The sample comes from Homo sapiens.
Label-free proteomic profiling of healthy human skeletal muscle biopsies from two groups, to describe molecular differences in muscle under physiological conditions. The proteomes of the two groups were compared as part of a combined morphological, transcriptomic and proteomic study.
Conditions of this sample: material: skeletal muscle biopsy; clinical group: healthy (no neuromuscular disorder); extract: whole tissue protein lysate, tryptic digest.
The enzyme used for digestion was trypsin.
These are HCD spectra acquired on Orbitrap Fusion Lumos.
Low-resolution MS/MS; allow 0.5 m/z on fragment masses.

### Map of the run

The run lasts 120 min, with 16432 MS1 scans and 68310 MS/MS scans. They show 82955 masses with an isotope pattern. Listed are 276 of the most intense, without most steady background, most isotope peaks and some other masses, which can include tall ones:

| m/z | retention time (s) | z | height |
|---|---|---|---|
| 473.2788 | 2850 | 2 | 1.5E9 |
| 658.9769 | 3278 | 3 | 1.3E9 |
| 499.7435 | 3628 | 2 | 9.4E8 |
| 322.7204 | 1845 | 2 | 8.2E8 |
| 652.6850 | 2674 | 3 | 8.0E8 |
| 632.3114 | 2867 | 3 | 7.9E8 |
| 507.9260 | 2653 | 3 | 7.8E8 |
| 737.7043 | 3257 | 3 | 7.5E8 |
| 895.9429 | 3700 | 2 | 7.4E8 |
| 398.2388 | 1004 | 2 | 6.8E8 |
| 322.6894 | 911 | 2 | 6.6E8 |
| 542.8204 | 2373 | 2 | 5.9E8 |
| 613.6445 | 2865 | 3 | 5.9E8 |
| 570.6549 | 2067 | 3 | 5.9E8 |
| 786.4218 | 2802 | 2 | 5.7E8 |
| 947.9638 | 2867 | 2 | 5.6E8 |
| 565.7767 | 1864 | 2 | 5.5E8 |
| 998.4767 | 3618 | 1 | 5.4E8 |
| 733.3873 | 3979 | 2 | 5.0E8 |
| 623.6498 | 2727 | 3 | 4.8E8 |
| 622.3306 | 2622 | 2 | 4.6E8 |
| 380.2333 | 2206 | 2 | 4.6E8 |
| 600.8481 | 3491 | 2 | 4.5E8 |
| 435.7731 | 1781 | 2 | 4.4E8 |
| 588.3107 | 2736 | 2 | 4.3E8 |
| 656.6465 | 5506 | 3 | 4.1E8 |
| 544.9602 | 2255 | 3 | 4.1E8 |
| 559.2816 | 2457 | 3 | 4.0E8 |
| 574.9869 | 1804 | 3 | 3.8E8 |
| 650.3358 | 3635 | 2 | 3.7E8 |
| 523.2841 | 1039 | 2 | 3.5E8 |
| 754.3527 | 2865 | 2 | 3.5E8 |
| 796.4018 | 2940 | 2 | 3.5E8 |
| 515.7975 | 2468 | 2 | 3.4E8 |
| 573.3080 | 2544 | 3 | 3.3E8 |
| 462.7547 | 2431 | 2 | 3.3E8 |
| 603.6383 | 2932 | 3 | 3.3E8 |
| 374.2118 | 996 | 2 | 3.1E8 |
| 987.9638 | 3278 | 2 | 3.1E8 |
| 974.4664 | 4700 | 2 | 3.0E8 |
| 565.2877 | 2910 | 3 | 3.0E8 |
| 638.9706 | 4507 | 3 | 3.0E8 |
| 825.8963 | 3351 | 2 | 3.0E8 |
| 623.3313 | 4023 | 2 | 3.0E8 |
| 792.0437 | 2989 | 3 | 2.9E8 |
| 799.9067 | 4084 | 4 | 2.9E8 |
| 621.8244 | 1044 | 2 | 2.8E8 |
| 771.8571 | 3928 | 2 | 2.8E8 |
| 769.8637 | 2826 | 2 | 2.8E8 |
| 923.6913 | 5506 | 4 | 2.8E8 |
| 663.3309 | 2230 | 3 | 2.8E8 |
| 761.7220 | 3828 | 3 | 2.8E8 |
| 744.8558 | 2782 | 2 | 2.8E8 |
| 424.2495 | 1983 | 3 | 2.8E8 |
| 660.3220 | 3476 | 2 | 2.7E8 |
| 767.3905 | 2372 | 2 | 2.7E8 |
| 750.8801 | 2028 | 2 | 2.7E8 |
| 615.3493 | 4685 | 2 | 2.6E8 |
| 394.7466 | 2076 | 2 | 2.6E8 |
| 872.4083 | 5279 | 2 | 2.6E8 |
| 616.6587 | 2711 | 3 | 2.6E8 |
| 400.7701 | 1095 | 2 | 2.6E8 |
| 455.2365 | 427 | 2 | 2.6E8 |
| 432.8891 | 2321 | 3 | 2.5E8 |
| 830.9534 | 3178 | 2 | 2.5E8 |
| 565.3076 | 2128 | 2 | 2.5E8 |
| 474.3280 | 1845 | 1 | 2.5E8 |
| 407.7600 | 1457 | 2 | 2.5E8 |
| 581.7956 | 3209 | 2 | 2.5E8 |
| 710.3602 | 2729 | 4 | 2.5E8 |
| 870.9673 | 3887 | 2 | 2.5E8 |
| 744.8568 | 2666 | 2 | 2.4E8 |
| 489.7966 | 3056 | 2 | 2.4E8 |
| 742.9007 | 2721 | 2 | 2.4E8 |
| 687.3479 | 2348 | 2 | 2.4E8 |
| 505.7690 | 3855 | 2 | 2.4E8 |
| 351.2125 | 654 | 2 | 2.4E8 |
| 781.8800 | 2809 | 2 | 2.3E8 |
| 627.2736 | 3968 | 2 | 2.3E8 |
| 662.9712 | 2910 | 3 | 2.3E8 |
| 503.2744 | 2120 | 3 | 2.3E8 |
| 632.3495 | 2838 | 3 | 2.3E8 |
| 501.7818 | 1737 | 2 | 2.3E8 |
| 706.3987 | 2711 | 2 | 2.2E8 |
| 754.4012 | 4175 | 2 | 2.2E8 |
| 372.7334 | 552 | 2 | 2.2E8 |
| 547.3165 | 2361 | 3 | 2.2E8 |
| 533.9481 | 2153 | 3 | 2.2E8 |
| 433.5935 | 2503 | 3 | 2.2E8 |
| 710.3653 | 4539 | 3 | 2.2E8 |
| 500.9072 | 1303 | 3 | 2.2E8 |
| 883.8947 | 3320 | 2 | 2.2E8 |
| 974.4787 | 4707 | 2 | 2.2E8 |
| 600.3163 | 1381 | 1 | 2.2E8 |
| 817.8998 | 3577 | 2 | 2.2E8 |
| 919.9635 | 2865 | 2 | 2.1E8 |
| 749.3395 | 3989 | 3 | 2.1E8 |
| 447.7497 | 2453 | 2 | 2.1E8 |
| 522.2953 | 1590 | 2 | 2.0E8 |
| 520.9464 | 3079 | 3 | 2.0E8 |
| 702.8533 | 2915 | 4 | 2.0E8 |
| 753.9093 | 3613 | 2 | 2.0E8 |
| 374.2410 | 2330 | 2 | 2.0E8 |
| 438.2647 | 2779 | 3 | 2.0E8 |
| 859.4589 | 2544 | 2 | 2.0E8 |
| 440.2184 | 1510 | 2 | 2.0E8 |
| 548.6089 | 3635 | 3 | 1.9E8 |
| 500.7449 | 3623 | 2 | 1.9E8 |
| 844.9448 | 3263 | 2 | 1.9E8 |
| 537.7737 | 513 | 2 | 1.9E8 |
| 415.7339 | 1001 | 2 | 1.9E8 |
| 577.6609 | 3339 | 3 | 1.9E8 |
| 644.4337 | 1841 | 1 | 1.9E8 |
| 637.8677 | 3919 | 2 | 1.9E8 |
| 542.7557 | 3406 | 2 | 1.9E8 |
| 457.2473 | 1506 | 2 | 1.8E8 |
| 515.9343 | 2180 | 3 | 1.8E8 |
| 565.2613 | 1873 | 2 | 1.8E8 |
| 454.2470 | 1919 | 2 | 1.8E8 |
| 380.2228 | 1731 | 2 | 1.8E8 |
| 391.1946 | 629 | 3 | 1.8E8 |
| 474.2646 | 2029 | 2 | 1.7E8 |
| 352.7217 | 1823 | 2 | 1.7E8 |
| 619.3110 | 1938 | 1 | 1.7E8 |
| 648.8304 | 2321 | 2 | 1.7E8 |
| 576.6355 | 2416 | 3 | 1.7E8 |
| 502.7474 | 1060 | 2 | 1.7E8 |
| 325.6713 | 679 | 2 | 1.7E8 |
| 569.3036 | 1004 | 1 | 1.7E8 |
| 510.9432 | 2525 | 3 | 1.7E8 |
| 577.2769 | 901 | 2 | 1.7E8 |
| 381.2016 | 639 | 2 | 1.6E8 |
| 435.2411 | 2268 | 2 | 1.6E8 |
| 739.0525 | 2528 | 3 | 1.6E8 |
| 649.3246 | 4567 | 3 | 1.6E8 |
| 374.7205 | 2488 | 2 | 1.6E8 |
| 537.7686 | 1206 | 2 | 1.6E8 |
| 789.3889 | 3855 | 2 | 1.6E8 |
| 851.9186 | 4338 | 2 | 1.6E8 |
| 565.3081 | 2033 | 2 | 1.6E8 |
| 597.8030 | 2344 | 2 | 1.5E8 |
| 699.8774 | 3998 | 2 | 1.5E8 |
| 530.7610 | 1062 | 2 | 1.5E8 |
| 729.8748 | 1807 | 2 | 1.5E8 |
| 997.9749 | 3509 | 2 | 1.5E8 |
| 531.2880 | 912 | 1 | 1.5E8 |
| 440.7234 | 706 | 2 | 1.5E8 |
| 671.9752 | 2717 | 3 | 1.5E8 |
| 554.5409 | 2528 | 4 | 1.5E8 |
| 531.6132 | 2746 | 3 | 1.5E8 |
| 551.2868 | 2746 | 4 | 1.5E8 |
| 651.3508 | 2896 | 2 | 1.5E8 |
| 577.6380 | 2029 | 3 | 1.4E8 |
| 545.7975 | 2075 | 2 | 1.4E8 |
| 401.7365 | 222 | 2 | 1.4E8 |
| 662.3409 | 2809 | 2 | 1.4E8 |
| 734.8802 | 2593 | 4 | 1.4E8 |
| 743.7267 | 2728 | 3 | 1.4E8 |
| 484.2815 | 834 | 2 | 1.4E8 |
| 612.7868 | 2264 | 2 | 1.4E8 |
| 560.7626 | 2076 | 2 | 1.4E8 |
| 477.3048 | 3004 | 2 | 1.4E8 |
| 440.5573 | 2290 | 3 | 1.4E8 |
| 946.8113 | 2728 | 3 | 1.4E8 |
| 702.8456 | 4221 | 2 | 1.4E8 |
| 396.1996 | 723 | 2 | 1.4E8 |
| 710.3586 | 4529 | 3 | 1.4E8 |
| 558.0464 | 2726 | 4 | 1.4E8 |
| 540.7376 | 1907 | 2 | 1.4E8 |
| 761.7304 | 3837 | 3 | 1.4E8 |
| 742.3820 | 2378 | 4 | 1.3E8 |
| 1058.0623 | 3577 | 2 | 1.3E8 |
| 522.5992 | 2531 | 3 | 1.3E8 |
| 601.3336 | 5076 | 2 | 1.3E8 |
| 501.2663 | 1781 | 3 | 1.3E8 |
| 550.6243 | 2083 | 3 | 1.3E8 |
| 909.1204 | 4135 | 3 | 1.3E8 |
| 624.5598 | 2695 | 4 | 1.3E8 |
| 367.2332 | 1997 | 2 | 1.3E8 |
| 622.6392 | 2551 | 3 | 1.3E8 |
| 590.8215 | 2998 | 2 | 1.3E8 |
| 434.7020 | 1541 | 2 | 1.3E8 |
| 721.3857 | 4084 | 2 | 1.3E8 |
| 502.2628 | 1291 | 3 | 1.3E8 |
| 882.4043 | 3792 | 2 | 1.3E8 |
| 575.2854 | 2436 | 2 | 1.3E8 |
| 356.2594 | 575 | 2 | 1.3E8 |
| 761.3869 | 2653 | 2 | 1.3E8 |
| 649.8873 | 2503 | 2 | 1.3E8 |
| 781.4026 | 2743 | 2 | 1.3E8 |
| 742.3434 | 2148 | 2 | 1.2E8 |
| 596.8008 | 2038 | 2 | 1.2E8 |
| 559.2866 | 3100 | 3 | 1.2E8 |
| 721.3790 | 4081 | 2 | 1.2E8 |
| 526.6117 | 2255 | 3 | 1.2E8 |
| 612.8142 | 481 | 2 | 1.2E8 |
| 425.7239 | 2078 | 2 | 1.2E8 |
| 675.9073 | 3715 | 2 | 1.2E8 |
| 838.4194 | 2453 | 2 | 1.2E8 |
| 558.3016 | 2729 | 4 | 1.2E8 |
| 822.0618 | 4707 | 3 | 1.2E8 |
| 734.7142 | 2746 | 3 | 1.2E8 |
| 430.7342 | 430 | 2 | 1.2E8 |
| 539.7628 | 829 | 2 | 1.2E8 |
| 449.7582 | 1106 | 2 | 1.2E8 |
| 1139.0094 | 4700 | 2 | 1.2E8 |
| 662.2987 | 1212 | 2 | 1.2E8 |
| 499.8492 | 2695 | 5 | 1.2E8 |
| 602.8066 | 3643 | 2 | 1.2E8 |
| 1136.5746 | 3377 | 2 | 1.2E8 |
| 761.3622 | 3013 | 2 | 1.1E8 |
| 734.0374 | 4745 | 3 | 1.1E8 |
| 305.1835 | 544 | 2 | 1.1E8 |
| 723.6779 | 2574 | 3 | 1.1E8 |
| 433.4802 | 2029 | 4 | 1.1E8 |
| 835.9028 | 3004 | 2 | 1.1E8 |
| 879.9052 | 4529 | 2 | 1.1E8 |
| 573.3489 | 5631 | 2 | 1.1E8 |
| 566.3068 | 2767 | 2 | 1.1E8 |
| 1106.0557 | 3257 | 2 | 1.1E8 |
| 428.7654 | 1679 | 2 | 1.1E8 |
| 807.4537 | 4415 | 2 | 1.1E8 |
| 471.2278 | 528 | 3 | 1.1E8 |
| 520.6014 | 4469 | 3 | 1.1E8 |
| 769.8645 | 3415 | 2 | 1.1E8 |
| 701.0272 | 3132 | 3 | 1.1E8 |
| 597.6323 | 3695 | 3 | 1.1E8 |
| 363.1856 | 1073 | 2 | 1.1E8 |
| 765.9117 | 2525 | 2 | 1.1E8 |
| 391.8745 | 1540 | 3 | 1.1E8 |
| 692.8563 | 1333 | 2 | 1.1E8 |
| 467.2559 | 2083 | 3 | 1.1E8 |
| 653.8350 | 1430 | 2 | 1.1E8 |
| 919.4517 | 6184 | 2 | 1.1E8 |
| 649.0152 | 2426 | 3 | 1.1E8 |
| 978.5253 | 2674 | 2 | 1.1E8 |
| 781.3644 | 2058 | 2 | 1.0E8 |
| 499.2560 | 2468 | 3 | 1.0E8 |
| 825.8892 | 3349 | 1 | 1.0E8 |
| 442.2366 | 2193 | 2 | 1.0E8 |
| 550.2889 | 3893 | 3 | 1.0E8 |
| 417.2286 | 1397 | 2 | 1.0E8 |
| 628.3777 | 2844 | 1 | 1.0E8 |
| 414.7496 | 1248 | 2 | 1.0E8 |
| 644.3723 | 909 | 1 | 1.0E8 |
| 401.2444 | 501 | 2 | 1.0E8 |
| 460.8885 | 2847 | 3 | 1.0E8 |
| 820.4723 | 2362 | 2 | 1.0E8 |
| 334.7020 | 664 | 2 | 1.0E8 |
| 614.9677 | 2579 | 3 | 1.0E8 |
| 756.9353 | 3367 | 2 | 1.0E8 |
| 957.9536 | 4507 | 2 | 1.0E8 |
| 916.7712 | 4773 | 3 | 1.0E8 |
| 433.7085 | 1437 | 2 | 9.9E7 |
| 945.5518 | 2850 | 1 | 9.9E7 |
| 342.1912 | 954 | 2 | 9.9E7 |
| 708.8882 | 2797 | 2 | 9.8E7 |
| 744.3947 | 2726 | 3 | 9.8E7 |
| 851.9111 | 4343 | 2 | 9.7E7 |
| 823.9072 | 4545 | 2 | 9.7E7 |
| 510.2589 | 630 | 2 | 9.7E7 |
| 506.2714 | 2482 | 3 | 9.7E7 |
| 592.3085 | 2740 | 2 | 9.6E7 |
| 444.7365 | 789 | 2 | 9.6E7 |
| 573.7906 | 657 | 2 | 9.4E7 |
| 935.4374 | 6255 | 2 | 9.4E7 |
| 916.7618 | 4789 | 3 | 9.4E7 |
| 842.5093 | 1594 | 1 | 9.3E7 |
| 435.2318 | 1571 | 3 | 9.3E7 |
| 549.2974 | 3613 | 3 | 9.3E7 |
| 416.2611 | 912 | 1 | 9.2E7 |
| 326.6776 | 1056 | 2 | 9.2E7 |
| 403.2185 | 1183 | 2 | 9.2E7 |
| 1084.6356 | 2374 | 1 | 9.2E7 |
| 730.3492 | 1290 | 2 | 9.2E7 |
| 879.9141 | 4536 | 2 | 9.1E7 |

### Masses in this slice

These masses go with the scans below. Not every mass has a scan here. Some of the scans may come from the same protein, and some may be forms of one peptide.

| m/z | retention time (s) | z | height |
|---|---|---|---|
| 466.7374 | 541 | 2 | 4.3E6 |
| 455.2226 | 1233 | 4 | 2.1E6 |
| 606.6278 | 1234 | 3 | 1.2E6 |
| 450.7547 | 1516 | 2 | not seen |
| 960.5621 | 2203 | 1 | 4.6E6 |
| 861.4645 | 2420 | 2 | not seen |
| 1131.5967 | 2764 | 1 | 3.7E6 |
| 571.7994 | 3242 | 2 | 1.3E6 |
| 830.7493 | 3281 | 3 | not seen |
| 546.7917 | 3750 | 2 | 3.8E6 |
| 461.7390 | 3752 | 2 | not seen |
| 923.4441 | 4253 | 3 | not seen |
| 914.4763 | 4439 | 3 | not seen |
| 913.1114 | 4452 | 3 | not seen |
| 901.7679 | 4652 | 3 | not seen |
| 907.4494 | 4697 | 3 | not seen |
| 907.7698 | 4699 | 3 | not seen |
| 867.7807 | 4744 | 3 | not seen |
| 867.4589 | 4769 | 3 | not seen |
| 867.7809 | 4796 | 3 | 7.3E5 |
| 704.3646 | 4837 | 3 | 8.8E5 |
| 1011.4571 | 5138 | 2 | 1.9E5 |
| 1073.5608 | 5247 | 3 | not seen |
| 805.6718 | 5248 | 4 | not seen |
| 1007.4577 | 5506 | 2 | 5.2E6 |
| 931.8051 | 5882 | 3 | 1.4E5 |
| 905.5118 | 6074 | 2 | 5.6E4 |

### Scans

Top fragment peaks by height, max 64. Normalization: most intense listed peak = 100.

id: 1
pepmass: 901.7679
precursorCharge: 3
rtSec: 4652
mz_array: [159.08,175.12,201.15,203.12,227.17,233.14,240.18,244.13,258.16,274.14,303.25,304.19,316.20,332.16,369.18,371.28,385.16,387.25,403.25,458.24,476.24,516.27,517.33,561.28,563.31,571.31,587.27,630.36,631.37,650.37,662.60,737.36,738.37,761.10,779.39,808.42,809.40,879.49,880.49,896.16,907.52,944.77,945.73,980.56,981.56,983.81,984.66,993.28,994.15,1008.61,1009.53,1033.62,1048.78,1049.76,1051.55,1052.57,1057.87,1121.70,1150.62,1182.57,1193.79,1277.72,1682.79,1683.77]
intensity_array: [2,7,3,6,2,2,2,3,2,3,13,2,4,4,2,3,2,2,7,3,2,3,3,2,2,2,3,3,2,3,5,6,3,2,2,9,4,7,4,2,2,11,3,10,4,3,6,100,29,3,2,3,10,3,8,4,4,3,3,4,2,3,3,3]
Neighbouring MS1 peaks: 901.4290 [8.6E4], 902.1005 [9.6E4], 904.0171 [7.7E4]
Candidate sequences: not identified

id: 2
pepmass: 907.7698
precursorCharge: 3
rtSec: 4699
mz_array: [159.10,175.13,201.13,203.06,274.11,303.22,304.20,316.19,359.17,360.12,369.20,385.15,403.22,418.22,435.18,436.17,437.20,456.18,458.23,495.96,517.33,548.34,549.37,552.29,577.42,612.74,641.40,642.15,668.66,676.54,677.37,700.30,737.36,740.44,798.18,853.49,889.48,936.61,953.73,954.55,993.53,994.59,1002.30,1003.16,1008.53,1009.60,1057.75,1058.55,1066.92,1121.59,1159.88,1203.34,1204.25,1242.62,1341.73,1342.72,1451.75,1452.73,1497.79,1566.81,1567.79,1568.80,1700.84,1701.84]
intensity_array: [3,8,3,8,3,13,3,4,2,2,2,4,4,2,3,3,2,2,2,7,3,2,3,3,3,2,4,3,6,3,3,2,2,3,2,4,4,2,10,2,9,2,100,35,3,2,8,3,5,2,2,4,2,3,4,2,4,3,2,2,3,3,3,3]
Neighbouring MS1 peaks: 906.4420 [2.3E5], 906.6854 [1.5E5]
Candidate sequences:
1) AMLSWEPPLEDGGSEITN[Deamidated]YIVDKR [25%]
2) AMLSWEPPLEDGGSEITNYIVDKR as its M+1 isotope [10%]
The extra dalton could be deamidation or an isotope peak.
Labelled peaks (top candidate): {"y18²⁺": 1002.30, "y2": 303.22, "y17²⁺": 953.73, "y18-H2O²⁺": 993.53, "b2": 203.06, "b4": 403.22, "b3": 316.19, "b4-H2O": 385.15, "immonium W": 159.10, "y4": 517.33, "y14 isotope": 1568.80, "y14": 1567.79, "b6-H2O": 700.30, "y3": 418.22}

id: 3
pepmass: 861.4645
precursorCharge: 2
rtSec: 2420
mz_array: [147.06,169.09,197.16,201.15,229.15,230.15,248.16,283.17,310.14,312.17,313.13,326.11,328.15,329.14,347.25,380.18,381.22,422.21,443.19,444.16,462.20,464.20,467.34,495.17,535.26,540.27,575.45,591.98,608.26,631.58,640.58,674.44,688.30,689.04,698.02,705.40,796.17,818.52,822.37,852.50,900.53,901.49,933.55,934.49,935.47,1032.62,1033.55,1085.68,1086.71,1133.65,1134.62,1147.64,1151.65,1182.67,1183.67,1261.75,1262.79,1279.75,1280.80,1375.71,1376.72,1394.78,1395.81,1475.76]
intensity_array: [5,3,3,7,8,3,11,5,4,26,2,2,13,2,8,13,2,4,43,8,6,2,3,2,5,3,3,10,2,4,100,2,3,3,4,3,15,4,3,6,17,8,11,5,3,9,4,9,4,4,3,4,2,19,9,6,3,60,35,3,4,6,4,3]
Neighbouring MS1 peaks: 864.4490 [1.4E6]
Candidate sequences:
1) MPVDPPGKPEVIDVTK [99%]
Labelled peaks: {"y12²⁺": 640.58, "y12": 1279.75, "b4": 443.19, "y12 isotope": 1280.80, "y11": 1182.67, "y8": 900.53, "y15²⁺": 796.17, "b3": 328.15, "y2": 248.16, "y11²⁺": 591.98, "y11 isotope": 1183.67, "y10": 1085.68, "b2": 229.15, "b4 isotope": 444.16, "y3": 347.25, "a2": 201.15, "y13": 1394.78, "y12-H2O": 1261.75, "prec-H2O²⁺": 852.50, "y4": 462.20, "y1": 147.06, "y13²⁺": 698.02, "y10 isotope": 1086.71, "b3-H2O": 310.14, "b11": 1147.64, "y13-H2O": 1376.72, "y13 isotope": 1395.81, "y5": 575.45, "b13": 1375.71, "b8": 822.37, "b5": 540.27, "y14-H2O": 1475.76, "y6": 674.44}

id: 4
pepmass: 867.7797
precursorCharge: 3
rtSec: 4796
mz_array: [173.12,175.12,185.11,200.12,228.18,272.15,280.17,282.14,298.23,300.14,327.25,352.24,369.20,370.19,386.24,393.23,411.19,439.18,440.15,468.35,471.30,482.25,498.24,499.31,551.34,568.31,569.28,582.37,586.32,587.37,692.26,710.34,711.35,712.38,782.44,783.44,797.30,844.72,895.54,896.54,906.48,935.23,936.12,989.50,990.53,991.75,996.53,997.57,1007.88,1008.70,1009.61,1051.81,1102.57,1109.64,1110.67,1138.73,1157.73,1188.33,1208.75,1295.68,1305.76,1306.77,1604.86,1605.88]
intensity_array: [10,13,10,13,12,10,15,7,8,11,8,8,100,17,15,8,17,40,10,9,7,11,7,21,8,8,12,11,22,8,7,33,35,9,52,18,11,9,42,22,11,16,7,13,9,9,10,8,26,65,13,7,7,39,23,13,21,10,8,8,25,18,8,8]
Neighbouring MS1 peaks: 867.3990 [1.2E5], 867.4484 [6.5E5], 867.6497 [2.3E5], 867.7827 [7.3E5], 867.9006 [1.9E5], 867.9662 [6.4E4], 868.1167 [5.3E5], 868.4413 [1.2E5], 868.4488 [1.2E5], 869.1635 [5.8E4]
Candidate sequences:
1) TAVNISPPSEPSDPVTILAENVPPR as its M+1 isotope [70%]
Labelled peaks: {"y3": 369.20, "y9": 1008.70, "y7": 782.44, "y8": 895.54, "y10": 1109.64, "y6": 711.35, "y19²⁺": 1007.88, "y12": 1305.76, "y10 isotope": 1110.67, "b6": 586.32, "y8 isotope": 896.54, "b5": 499.31, "y7 isotope": 783.44, "y12 isotope": 1306.77, "y3 isotope": 370.19, "b4": 386.24, "y9 isotope": 1009.61, "y1": 175.12, "b6-NH3": 569.28, "y5": 582.37, "b16²⁺": 797.30, "b5-NH3": 482.25, "y3²⁺": 185.11, "b2": 173.12, "b10": 996.53, "y2 or b3": 272.15, "y4": 468.35, "y6 isotope": 712.38, "b17-H2O²⁺": 844.72, "b13": 1295.68, "b6 isotope": 587.37, "y3-NH3": 352.24, "y15 isotope": 1605.88, "b6-H2O": 568.31, "y11": 1208.75, "y15": 1604.86, "a5": 471.30, "y20²⁺": 1051.81}

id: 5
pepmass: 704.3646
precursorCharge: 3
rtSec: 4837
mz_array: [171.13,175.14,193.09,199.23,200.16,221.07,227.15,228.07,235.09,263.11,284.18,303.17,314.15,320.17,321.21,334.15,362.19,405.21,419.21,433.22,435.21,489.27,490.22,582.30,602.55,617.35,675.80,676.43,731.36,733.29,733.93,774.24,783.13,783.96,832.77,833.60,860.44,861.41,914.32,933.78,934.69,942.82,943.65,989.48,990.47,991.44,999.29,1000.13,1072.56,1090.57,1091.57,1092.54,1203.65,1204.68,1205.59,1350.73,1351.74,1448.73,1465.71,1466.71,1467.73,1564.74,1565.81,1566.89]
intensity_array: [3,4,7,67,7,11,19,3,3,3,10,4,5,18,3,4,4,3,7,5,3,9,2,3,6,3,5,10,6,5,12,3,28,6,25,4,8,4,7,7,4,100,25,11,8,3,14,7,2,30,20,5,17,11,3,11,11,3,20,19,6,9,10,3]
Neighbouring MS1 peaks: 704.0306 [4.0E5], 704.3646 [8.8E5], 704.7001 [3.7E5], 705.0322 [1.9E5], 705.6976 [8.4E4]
Candidate sequences: none found

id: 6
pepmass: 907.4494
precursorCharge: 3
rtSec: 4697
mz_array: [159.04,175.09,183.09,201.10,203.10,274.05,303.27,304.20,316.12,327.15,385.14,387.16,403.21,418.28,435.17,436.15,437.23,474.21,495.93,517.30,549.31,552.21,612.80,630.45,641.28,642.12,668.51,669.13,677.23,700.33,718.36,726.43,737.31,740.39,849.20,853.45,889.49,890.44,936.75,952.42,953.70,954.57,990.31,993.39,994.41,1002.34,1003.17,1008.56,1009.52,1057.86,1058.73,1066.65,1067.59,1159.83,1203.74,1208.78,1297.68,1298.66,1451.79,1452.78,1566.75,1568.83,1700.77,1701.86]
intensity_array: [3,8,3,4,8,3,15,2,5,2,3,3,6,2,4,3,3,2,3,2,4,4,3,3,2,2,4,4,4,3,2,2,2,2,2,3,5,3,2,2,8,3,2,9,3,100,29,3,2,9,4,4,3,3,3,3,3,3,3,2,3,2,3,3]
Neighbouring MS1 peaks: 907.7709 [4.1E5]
Candidate sequences:
1) AMLSWEPPLEDGGSEITNYIVDKR [99%]
Labelled peaks: {"y18²⁺": 1002.34, "y2": 303.27, "y18-H2O²⁺ or y18-NH3²⁺": 993.39, "y19-H2O²⁺ or y19-NH3²⁺": 1057.86, "y1": 175.09, "y17²⁺": 953.70, "b2": 203.10, "b4": 403.21, "b3": 316.12, "y7-H2O": 889.49, "y19²⁺": 1066.65, "y8": 1008.56, "b4-H2O": 385.14, "y5": 630.45, "b6-H2O": 700.33, "y13": 1451.79, "immonium W": 159.04, "y14": 1566.75, "y4": 517.30, "y13²⁺": 726.43, "y8 isotope": 1009.52, "y3": 418.28, "y13 isotope": 1452.78, "b6": 718.36}

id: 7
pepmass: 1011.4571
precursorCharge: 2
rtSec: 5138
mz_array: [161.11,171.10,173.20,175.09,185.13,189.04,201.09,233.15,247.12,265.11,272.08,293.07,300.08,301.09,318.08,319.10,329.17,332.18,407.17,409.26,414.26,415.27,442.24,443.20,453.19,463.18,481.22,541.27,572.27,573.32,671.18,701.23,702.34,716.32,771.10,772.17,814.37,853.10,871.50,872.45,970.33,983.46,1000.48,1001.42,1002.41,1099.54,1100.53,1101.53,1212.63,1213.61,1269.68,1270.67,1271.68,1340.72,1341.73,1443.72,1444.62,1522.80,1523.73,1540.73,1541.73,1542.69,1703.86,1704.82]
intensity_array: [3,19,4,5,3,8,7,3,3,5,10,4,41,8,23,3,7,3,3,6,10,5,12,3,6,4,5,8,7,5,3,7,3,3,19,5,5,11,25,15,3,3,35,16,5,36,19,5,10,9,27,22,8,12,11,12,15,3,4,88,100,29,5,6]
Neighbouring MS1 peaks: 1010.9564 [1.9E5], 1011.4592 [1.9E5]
Candidate sequences:
1) STEYPCAGLVEGLEYSFR as its M+1 isotope [25%]
Labelled peaks: {"y14 isotope": 1541.73, "y14": 1540.73, "b3-H2O": 300.08, "y9": 1099.54, "y8": 1000.48, "y11": 1269.68, "y7": 871.50, "b3": 318.08, "y11 isotope": 1270.67, "y14²⁺": 771.10, "b2-H2O": 171.10, "y9 isotope": 1100.53, "y8 isotope": 1001.42, "y7 isotope": 872.45, "y12": 1340.72, "y13": 1443.72, "y12 isotope": 1341.73, "y10": 1212.63, "y10 isotope": 1213.61, "y9-H2O²⁺": 541.27, "b2": 189.04, "y4": 572.27, "y5": 701.23, "y3": 409.26, "a4": 453.19, "y1": 175.09, "y6": 814.37, "b4": 481.22, "y15": 1703.86, "b4-H2O": 463.18, "y14-NH3": 1523.73, "y5 isotope": 702.34, "y14-H2O": 1522.80, "y8-NH3": 983.46, "a2": 161.11}

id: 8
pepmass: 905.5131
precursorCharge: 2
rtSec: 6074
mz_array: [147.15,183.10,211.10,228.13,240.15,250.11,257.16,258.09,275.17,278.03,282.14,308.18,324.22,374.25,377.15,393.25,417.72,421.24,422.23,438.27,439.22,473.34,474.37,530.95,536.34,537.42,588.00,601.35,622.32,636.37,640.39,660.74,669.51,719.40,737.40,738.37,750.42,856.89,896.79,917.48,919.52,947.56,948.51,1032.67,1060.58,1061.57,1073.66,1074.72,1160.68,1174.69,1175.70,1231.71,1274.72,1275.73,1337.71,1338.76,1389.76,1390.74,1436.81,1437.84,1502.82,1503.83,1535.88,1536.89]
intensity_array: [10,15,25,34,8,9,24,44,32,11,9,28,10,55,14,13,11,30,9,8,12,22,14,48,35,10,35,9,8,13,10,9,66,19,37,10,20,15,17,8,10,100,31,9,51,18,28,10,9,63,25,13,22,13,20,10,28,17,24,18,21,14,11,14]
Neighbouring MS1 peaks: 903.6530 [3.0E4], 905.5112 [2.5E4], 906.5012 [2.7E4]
Candidate sequences:
1) PPIIDGGSPIINYVVQK [99%]
Labelled peaks: {"b10": 947.56, "b12": 1174.69, "y3": 374.25, "b11": 1060.58, "b8": 737.40, "b5": 536.34, "y2": 275.17, "b10 isotope": 948.51, "b4": 421.24, "y9": 1073.66, "y13": 1389.76, "b3": 308.18, "b12 isotope": 1175.70, "y2-H2O": 257.16, "b14": 1436.81, "y4": 473.34, "y12": 1274.72, "y14": 1502.82, "b13": 1337.71, "y6": 750.42, "b8-H2O": 719.40, "b14 isotope": 1437.84, "b11 isotope": 1061.57, "prec-H2O²⁺": 896.79, "y13 isotope": 1390.74, "y14 isotope": 1503.83, "y5": 636.37, "a4": 393.25, "y12 isotope": 1275.73, "b15": 1535.88, "b13 isotope": 1338.76, "y9 isotope": 1074.72, "a10": 919.52, "b5 isotope": 537.42, "y1": 147.15, "b8 isotope": 738.37, "y10": 1160.68, "a11": 1032.67, "b4 isotope": 422.23, "a7": 622.32}

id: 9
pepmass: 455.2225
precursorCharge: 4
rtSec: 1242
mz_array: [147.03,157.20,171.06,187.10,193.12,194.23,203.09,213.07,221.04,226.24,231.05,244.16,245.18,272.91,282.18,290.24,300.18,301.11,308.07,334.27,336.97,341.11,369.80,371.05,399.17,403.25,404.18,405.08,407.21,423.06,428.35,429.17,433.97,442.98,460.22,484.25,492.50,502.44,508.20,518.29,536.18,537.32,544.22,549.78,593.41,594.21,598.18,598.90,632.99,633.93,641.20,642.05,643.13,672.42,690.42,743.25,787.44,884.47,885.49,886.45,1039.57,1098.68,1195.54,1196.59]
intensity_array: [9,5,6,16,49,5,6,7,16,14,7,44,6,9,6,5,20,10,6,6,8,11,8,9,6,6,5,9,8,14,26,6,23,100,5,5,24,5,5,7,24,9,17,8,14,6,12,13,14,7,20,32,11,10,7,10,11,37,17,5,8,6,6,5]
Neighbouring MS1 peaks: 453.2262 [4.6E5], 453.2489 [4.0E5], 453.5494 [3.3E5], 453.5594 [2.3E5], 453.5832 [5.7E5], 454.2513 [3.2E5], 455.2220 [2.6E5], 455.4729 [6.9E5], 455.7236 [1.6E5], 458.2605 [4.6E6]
Candidate sequences:
1) IGYSDPSDVPDKHYPK [99%]
Labelled peaks: {"y7²⁺": 442.98, "y2": 244.16, "y7": 884.47, "y11²⁺": 642.05, "y11³⁺": 428.35, "y8²⁺": 492.50, "b5": 536.18, "y7 isotope": 885.49, "y4": 544.22, "y11-H2O²⁺": 632.99, "y2-H2O": 226.24, "y10²⁺": 593.41, "y6": 787.44, "y5": 672.42, "y13²⁺": 743.25, "y4²⁺": 272.91, "y1": 147.03, "b5 isotope": 537.32, "y5²⁺": 336.97, "y3": 407.21, "y9²⁺": 549.78, "b5-H2O": 518.29, "y12-H2O²⁺": 690.42, "b3": 334.27, "y9": 1098.68, "b4-H2O": 403.25, "b2": 171.06, "a5": 508.20}

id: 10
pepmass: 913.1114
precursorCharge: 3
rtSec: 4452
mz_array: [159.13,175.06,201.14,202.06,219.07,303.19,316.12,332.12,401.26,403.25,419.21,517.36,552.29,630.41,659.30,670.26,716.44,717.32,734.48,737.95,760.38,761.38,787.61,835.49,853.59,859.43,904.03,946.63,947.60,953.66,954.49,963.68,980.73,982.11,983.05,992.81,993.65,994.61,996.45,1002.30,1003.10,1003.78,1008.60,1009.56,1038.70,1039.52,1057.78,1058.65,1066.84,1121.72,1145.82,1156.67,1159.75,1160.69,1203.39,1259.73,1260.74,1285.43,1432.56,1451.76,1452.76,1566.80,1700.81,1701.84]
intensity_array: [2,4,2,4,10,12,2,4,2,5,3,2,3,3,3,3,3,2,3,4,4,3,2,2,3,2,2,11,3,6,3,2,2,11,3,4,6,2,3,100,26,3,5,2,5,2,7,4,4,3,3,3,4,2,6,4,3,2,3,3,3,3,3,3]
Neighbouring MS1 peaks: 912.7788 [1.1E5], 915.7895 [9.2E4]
Candidate sequences:
1) AM[Oxidation]LSWEPPLEDGGSEITNYIVDKR as its M+1 isotope [90%]
Labelled peaks: {"y18²⁺": 1002.30, "y2": 303.19, "b2": 219.07, "y17²⁺": 953.66, "y8": 1008.60, "b3": 332.12, "y22²⁺": 1259.73, "y1": 175.06, "y20²⁺": 1159.75, "y13": 1451.76, "b4": 419.21, "y9": 1121.72, "y5": 630.41, "y14": 1566.80, "y13 isotope": 1452.76, "immonium W": 159.13, "y4": 517.36, "b11": 1285.43, "y8 isotope": 1009.56}

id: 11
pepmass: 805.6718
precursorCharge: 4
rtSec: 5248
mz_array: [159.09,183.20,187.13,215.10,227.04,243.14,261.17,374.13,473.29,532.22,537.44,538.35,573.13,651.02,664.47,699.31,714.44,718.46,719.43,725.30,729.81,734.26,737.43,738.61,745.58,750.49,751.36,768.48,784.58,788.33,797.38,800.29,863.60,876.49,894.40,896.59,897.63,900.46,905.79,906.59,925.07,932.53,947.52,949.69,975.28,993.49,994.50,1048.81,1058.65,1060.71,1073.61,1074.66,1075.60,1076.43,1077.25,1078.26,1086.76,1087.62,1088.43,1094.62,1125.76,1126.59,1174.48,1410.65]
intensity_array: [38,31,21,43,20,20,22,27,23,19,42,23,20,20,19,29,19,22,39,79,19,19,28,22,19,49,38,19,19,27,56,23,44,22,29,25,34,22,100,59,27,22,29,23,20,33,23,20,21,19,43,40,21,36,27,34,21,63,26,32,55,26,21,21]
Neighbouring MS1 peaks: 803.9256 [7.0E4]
Candidate sequences:
1) EISKDSAYVTWEPPIIDGGSPIINYVVQK as its M+1 isotope [90%]
Labelled peaks: {"y17²⁺": 905.79, "y6": 750.49, "y7": 863.60, "y9 or b20²⁺": 1073.61, "a2": 215.10, "y9²⁺": 537.44, "immonium W": 159.09, "b9": 993.49, "b10": 1094.62, "b8": 894.40, "y3": 374.13, "y17-H2O²⁺": 896.59, "y4": 473.29, "b9 isotope": 994.50, "b8-H2O": 876.49, "b2": 243.14, "b5": 573.13, "b7-NH3": 714.44}

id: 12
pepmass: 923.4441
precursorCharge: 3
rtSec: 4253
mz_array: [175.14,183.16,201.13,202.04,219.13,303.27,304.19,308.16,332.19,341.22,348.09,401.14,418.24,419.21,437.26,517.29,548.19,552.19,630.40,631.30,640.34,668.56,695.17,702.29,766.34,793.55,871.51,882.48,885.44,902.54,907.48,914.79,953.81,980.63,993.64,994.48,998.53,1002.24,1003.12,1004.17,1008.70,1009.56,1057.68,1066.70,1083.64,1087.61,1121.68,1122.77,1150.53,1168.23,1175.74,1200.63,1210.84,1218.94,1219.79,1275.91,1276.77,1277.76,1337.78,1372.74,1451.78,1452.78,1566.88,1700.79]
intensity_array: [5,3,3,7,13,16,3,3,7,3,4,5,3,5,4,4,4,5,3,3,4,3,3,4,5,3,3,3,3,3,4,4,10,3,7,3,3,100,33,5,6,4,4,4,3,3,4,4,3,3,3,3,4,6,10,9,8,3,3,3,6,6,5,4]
Against scan 6, the neutral mass is about 47.98 Da heavier. Recurring here: scan 6's y4, y5, y8, y13, y14, y17²⁺, y18²⁺ and y19²⁺. Shifted by that mass: scan 6's b6 to 766.34.
Candidate sequences:
1) AM[Oxidation]LSW[Dioxidation]EPPLEDGGSEITNYIVDKR [90%]
Labelled peaks: {"y18²⁺": 1002.24, "y2": 303.27, "b2": 219.13, "y17²⁺": 953.81, "y22²⁺": 1275.91, "b3": 332.19, "y8": 1008.70, "y13": 1451.78, "y13 isotope": 1452.78, "b4": 419.21, "y14": 1566.88, "b6": 766.34, "y1": 175.14, "y19²⁺": 1066.70, "y8 isotope": 1009.56, "y7": 907.48, "y9": 1121.68, "y4": 517.29, "y3": 418.24, "y11": 1337.78, "y20²⁺": 1175.74, "b2-H2O": 201.13, "y5": 630.40, "y6": 793.55}

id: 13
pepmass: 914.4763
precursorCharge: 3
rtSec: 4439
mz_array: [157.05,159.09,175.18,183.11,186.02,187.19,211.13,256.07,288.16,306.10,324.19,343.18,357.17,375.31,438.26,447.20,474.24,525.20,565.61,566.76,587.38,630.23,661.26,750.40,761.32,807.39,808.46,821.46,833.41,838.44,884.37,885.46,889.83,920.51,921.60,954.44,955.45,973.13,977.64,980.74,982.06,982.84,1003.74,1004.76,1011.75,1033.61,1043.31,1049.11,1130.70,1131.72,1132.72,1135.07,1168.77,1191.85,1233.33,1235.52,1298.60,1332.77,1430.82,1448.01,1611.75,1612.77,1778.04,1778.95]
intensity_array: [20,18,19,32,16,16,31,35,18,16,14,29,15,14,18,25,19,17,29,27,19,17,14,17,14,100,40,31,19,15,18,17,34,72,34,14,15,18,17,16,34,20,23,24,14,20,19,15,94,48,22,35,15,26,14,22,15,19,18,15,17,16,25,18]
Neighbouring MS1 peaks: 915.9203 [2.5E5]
Candidate sequences:
1) SSVSLSW[Dioxidation]GKPAYDGGSPIIGYLVEVK [85%]
Labelled peaks: {"y7": 807.39, "y10": 1130.70, "y8": 920.51, "y10 isotope": 1131.72, "y7 isotope": 808.46, "b3-H2O": 256.07, "y8 isotope": 921.60, "y19²⁺": 982.06, "y17²⁺": 889.83, "b4-H2O": 343.18, "y17": 1778.04, "b2-H2O": 157.05, "y9": 1033.61, "y5": 587.38, "y4 or b5": 474.24, "b2": 175.18, "y17 isotope": 1778.95, "y19-H2O²⁺": 973.13, "b16": 1611.75, "y6": 750.40, "b16 isotope": 1612.77, "y3-H2O": 357.17, "b25²⁺": 1298.60, "y3": 375.31, "b7-H2O": 761.32}

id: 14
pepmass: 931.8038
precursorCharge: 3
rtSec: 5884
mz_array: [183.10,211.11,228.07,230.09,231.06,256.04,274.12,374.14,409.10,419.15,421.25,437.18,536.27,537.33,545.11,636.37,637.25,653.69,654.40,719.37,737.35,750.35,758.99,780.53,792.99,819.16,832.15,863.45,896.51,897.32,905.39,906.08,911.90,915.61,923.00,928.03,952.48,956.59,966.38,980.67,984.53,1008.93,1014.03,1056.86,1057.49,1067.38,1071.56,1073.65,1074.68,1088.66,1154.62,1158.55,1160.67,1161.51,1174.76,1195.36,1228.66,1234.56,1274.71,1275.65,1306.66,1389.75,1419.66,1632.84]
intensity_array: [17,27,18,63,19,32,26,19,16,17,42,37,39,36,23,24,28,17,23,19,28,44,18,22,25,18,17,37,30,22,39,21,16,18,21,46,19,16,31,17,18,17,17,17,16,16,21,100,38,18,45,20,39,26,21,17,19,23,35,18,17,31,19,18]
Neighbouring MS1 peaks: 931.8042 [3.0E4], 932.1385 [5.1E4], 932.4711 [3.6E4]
Compared with scan 8, the neutral mass is about 983.38 Da heavier. Shared peaks include scan 8's y3, y5, y6, y9, y10, y12 and y13.
Candidate sequences:
1) DSAYVTW[Dioxidation]EPPIIDGGSPIINYVVQK [85%]
Labelled peaks: {"y9": 1073.65, "y6": 750.35, "y10": 1160.67, "b5": 536.27, "y17²⁺": 905.39, "y9 isotope": 1074.68, "b4": 437.18, "y7": 863.45, "y12": 1274.71, "b3-H2O": 256.04, "y13": 1389.75, "b8-H2O or b18²⁺": 966.38, "y17-H2O²⁺": 896.51, "b6": 637.25, "y10 isotope": 1161.51, "b3": 274.12, "y5": 636.37, "y3": 374.14, "y12 isotope": 1275.65, "b8": 984.53, "b4-H2O": 419.15}

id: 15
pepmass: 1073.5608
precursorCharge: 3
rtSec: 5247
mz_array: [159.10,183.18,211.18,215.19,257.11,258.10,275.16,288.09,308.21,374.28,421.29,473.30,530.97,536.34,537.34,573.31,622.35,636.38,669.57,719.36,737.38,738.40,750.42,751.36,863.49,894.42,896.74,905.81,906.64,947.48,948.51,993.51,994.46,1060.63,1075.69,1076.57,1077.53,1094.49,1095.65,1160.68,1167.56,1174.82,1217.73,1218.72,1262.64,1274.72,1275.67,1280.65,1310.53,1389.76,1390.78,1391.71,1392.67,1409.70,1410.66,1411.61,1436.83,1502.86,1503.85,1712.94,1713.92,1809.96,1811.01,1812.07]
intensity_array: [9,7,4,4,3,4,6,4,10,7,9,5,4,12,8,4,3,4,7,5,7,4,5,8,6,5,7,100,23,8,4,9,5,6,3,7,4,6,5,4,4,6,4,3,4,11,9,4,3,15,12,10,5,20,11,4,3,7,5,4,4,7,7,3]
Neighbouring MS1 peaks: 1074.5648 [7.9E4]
Against scan 8, this peptide measures about 1408.65 Da heavier. Shared peaks include scan 8's y3, y4, y5, y6, y10, y12, y13 and y14.
Candidate sequences:
1) EISKDSAYVTWEPPIIDGGSPIINYVVQK [99%]
Labelled peaks: {"y17²⁺": 905.81, "b12": 1409.70, "y13": 1389.76, "y13 isotope": 1390.78, "y12": 1274.72, "b12 isotope": 1410.66, "y12 isotope": 1275.67, "b9": 993.51, "immonium W": 159.10, "y3": 374.28, "y17": 1809.96, "b10-H2O": 1076.57, "y17 isotope": 1811.01, "y14": 1502.86, "b10": 1094.49, "y2": 275.16, "y7": 863.49, "y4": 473.30, "y6": 750.42, "y14 isotope": 1503.85, "b9 isotope": 994.46, "b10 isotope": 1095.65, "b8": 894.42, "y2-NH3": 258.10, "y16": 1712.94, "y10": 1160.68, "y5": 636.38, "b11": 1280.65, "y16 isotope": 1713.92, "b11-H2O": 1262.64, "y11": 1217.73, "a2": 215.19, "b5": 573.31, "y2-H2O": 257.11, "y11 isotope": 1218.72}

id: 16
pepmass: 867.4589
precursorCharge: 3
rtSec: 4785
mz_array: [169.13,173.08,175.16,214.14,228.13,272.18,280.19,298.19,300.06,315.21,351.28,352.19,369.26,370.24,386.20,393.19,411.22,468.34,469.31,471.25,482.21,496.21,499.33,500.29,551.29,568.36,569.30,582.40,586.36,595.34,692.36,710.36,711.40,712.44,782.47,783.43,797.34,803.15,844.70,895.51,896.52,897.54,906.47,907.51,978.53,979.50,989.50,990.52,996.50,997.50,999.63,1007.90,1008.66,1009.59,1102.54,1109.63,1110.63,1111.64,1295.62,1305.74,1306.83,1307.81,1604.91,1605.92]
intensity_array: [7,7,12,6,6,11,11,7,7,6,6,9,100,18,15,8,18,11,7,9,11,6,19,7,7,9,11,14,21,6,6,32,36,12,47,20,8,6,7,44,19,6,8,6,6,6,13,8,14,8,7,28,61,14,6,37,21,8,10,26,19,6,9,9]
Candidate sequences:
1) TAVNISPPSEPSDPVTILAENVPPR [99%]
Labelled peaks: {"y3": 369.26, "y9": 1008.66, "y7": 782.47, "y8": 895.51, "y10": 1109.63, "y6": 711.40, "y19²⁺": 1007.90, "y12": 1305.74, "y10 isotope": 1110.63, "b6": 586.36, "y7 isotope": 783.43, "y12 isotope": 1306.83, "y8 isotope": 896.52, "b5": 499.33, "y3 isotope": 370.24, "b4": 386.20, "y9 isotope": 1009.59, "b10": 996.50, "y5": 582.40, "y1": 175.16, "y6 isotope": 712.44, "b6-NH3": 569.30, "y4": 468.34, "b5-NH3": 482.21, "y2 or b3": 272.18, "b13": 1295.62, "y3-NH3": 352.19, "y15 isotope": 1605.92, "a5": 471.25, "b6-H2O": 568.36, "y15": 1604.91, "b10 isotope": 997.50, "b2": 173.08, "b17-H2O²⁺": 844.70, "b5 isotope": 500.29, "b10-NH3": 979.50, "b10-H2O": 978.53, "y3-H2O": 351.28, "y15²⁺": 803.15}

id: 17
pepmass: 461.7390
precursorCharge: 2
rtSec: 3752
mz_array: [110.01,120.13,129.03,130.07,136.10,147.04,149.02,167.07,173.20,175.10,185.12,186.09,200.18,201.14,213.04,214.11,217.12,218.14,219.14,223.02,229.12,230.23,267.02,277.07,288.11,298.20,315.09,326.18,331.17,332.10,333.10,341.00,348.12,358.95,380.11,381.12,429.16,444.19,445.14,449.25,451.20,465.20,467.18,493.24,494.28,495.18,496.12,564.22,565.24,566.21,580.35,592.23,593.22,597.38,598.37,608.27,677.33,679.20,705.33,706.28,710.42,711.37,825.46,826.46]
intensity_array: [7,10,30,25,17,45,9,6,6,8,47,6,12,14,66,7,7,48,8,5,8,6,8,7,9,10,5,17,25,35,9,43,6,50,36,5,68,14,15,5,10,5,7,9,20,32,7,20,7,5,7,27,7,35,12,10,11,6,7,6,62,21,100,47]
Candidate sequences:
1) PDLCYLAK [90%]
Labelled peaks: {"y7": 825.46, "b4": 429.16, "b2": 213.04, "y6": 710.42, "y2": 218.14, "a2": 185.12, "y7 isotope": 826.46, "y1": 147.04, "y5": 597.38, "y1-H2O": 129.03, "b5": 592.23, "y3": 331.17, "y6 isotope": 711.37, "a5": 564.22, "y4": 494.28, "b3": 326.18, "immonium Y": 136.10, "y2-NH3": 201.14, "y2-H2O": 200.18, "y5 isotope": 598.37, "a6": 677.33, "a3": 298.20, "b6": 705.33, "y5-NH3": 580.35, "b5 isotope": 593.22}

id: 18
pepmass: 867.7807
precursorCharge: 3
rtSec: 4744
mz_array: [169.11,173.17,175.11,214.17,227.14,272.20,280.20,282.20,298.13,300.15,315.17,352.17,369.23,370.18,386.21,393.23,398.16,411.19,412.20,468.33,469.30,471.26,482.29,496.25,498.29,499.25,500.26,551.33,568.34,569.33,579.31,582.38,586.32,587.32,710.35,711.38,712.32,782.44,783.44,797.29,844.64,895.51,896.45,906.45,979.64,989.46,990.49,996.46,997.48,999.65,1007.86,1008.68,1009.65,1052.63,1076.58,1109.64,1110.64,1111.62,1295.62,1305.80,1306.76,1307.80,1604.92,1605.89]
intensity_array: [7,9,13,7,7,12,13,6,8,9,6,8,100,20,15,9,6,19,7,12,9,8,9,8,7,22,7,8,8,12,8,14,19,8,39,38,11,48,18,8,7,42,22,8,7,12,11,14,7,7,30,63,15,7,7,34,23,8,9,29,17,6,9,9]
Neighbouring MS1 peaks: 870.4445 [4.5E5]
Candidate sequences:
1) TAVNISPPSEPSDPVTILAENVPPR as its M+1 isotope [45%]
2) TAVN[Deamidated]ISPPSEPSDPVTILAENVPPR [5%]
Labelled peaks (top candidate): {"y3": 369.23, "y9": 1008.68, "y7": 782.44, "y8": 895.51, "y10": 1109.64, "y19²⁺": 1007.86, "y12": 1305.80, "y10 isotope": 1110.64, "b5": 499.25, "y8 isotope": 896.45, "y3 isotope": 370.18, "b6": 586.32, "y7 isotope": 783.44, "y12 isotope": 1306.76, "b4": 386.21, "y9 isotope": 1009.65, "b10": 996.46, "y5": 582.38, "y1": 175.11, "y4": 468.33, "b6-NH3": 569.33, "y2 or b3": 272.20, "b13": 1295.62, "y15": 1604.92, "b5-NH3": 482.29, "y15 isotope": 1605.89, "b2": 173.17, "b6-H2O": 568.34, "b6 isotope": 587.32, "b16²⁺": 797.29, "y3-NH3": 352.17, "a5": 471.26, "b17-H2O²⁺": 844.64, "b10 isotope": 997.48, "b11-NH3": 1076.58, "b5 isotope": 500.26}

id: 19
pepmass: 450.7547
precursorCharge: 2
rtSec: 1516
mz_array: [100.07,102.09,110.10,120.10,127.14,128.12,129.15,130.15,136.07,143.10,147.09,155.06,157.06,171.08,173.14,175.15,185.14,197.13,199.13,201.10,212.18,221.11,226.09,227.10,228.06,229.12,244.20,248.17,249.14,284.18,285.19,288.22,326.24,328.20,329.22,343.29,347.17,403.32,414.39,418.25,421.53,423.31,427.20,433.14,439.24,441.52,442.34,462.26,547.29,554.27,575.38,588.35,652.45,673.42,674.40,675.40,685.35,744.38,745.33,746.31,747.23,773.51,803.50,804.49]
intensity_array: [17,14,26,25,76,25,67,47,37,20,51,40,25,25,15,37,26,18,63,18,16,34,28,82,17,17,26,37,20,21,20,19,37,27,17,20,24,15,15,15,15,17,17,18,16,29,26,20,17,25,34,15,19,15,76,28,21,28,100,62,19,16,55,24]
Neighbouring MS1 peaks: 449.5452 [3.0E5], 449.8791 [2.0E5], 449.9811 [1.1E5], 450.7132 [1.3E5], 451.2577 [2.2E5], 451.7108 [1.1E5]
Candidate sequences:
1) PEVIDVTK [50%]
2) PEVLDVTK [50%]
Mass alone cannot separate the I and L versions.
Labelled peaks (top candidate): {"b2": 227.10, "y6": 674.40, "y1-H2O": 129.15, "a2": 199.13, "y7": 803.50, "y1": 147.09, "y2": 248.17, "b3": 326.24, "y5": 575.38, "y6 isotope": 675.40, "b5": 554.27, "y7 isotope": 804.49, "y3": 347.17, "y4": 462.26, "y5²⁺": 288.22, "b4": 439.24}

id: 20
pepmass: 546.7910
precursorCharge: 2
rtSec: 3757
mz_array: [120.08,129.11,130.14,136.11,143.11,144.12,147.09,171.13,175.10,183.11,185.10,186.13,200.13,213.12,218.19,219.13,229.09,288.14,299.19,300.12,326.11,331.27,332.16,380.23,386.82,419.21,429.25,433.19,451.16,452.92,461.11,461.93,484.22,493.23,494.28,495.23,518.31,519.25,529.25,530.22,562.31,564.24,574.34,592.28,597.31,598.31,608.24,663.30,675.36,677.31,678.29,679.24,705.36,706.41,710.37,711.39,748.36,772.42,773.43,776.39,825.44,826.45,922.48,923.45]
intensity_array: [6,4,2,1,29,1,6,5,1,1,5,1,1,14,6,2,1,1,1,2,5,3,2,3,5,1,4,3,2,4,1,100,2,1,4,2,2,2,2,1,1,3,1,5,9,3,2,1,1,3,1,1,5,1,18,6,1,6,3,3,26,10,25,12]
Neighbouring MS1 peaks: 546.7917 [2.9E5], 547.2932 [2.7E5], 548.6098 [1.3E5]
Compared with scan 17, the neutral mass is about 170.10 Da heavier. The peaks in common include that scan's y1, y2, y3, y4, y5, y6 and y7.
Candidate sequences:
1) GLPDLCYLAK [90%]
Labelled peaks: {"y8²⁺": 461.93, "a2": 143.11, "y7": 825.44, "y8": 922.48, "y6": 710.37, "y8 isotope": 923.45, "y7 isotope": 826.45, "y5": 597.31, "y1": 147.09, "y2": 218.19, "y6 isotope": 711.39, "b2": 171.13, "y1-H2O": 129.11, "y4": 494.28, "y3": 331.27, "y5 isotope": 598.31}

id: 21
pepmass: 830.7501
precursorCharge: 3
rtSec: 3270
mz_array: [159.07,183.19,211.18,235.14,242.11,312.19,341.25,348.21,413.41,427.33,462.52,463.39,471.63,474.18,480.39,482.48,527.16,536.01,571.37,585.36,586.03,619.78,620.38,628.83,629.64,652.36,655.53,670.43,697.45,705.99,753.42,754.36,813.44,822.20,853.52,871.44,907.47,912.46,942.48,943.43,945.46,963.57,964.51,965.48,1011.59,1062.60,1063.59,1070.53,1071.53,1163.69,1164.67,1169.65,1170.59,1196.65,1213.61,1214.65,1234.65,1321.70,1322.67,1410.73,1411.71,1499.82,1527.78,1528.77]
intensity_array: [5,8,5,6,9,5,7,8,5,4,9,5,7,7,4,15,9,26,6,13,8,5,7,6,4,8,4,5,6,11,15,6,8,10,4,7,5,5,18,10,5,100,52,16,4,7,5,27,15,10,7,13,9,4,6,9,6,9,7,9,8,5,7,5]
Candidate sequences:
1) ETSRPNWAQVSATVPITSCSVEK [90%]
Labelled peaks: {"y9": 963.57, "y9 isotope": 964.51, "b9": 1070.53, "b9²⁺": 536.01, "b8": 942.48, "y9²⁺": 482.48, "b9 isotope": 1071.53, "y7": 753.42, "b10²⁺": 585.36, "b10": 1169.65, "b13-H2O²⁺": 705.99, "y11": 1163.69, "b8 isotope": 943.43, "y4": 462.52, "b13-H2O": 1410.73, "b10 isotope": 1170.59, "y13": 1321.70, "y6": 652.36, "y10": 1062.60, "b7": 871.44, "y11 isotope": 1164.67, "b4": 474.18, "b14": 1527.78, "y13 isotope": 1322.67, "b11²⁺": 628.83, "b5": 571.37, "y7 isotope": 754.36, "y12": 1234.65, "immonium W": 159.07, "b14 isotope": 1528.77, "y10 isotope": 1063.59, "y9-H2O": 945.46, "b12-H2O²⁺": 655.53, "b7-H2O": 853.52}

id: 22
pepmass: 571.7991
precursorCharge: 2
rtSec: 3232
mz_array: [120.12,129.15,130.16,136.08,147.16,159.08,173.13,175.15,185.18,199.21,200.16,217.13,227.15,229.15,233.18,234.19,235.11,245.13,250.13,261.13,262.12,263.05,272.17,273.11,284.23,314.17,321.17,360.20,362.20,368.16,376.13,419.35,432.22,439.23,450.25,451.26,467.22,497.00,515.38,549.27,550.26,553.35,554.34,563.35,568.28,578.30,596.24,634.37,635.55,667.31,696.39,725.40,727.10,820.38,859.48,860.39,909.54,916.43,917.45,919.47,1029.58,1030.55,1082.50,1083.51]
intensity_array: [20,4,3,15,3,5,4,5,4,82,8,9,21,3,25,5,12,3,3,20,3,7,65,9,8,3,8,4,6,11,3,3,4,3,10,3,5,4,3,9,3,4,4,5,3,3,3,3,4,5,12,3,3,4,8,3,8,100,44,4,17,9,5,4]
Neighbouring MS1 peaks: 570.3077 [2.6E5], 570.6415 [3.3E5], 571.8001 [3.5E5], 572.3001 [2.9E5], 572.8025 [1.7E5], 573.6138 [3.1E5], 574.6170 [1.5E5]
Candidate sequences:
1) IIGYFVEACK [90%]
Labelled peaks: {"y8": 916.43, "a2": 199.21, "y8 isotope": 917.45, "y2-NH3": 233.18, "b2": 227.15, "immonium F": 120.12, "y9": 1029.58, "immonium Y": 136.08, "y6": 696.39, "y4": 450.25, "y9 isotope": 1030.55, "y5": 549.27, "y3": 321.17, "b3": 284.23, "y7": 859.48, "y1-H2O": 129.15, "y4-H2O": 432.22, "y2": 250.13, "y4 isotope": 451.26, "a4": 419.35, "y5 isotope": 550.26, "y1": 147.16, "y7 isotope": 860.39, "y9²⁺": 515.38}

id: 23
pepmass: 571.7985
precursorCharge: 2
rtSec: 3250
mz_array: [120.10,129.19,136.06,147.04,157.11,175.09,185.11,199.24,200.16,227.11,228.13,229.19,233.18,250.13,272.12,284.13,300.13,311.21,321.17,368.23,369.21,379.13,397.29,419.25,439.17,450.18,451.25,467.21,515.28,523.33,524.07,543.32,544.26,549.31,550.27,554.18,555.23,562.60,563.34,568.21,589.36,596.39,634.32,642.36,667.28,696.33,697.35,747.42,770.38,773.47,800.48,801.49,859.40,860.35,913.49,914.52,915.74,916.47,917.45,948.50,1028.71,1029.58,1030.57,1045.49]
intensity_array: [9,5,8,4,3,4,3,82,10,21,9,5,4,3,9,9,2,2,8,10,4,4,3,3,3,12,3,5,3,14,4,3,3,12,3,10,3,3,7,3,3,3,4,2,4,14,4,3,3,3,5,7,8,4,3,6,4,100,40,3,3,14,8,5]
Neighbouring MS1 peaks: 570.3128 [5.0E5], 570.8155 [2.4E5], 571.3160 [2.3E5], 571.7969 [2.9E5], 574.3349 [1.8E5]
The same precursor as scan 22 and at about the same time. Recurring here: that scan's y3, y4, y5, y6, y7, y8, y9 and y9²⁺.
Candidate sequences:
1) IIGYFVEACK [90%]
Labelled peaks: {"y8": 916.47, "a2": 199.24, "y8 isotope": 917.45, "b2": 227.11, "y9": 1029.58, "y6": 696.33, "y5": 549.31, "y4": 450.18, "immonium F": 120.10, "b3": 284.13, "y3": 321.17, "y9 isotope": 1030.57, "y7": 859.40, "immonium Y": 136.06, "y1-H2O": 129.19, "y2-NH3": 233.18, "y6 isotope": 697.35, "y7 isotope": 860.35, "y1": 147.04, "y9²⁺": 515.28, "y4 isotope": 451.25, "a4": 419.25, "y5 isotope": 550.27, "y2": 250.13}

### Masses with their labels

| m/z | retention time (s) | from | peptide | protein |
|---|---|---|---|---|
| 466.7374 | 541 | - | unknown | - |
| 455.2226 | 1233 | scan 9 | IGYSDPSDVPDKHYPK | TTN |
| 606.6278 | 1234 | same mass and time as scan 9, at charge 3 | IGYSDPSDVPDKHYPK | TTN |
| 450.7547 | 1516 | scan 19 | PEVIDVTK (I or L uncertain) | TTN |
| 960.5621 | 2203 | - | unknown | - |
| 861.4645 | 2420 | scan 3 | MPVDPPGKPEVIDVTK | TTN |
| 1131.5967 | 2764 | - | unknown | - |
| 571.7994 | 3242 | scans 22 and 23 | IIGYFVEACK | TTN |
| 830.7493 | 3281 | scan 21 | ETSRPNWAQVSATVPITSCSVEK | TTN |
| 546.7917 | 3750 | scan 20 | GLPDLCYLAK | TTN |
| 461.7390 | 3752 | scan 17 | PDLCYLAK | TTN |
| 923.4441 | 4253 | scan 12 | AM[Oxidation]LSW[Dioxidation]EPPLEDGGSEITNYIVDKR | TTN |
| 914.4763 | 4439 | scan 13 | SSVSLSW[Dioxidation]GKPAYDGGSPIIGYLVEVK | TTN |
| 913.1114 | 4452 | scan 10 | AM[Oxidation]LSWEPPLEDGGSEITNYIVDKR as its M+1 isotope | TTN |
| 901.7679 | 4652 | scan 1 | unknown | - |
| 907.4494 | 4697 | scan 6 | AMLSWEPPLEDGGSEITNYIVDKR | TTN |
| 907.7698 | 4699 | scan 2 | AMLSWEPPLEDGGSEITN[Deamidated]YIVDKR (only a guess) | TTN, if the peptide is right |
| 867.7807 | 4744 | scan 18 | TAVNISPPSEPSDPVTILAENVPPR as its M+1 isotope (only a guess) | TTN, if the peptide is right |
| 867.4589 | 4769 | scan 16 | TAVNISPPSEPSDPVTILAENVPPR | TTN |
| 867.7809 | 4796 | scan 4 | TAVNISPPSEPSDPVTILAENVPPR as its M+1 isotope (uncertain) | TTN, if the peptide is right |
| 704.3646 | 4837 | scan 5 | unknown | - |
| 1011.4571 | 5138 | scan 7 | STEYPCAGLVEGLEYSFR as its M+1 isotope (only a guess) | TTN, if the peptide is right |
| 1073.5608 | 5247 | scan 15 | EISKDSAYVTWEPPIIDGGSPIINYVVQK | TTN |
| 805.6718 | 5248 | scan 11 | EISKDSAYVTWEPPIIDGGSPIINYVVQK as its M+1 isotope | TTN |
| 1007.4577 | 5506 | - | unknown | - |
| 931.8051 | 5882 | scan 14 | DSAYVTW[Dioxidation]EPPIIDGGSPIINYVVQK | TTN |
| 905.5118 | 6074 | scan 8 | PPIIDGGSPIINYVVQK | TTN |

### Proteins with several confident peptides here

- Scans 3, 6, 8, 9, 10, 11, 12, 13, 14, 15, 16, 17, 19, 20, 21, 22 and 23: 13 peptides of Titin (TTN, Q8WZ42). These scans cover residues 20115-20130, 20148-20157, 20197-20221, 20332-20378, 20530-20555, 20597-20612, 20724-20752 and 20913-20922 of its 34350 residues. Scans 2, 4, 7 and 18 may belong here too.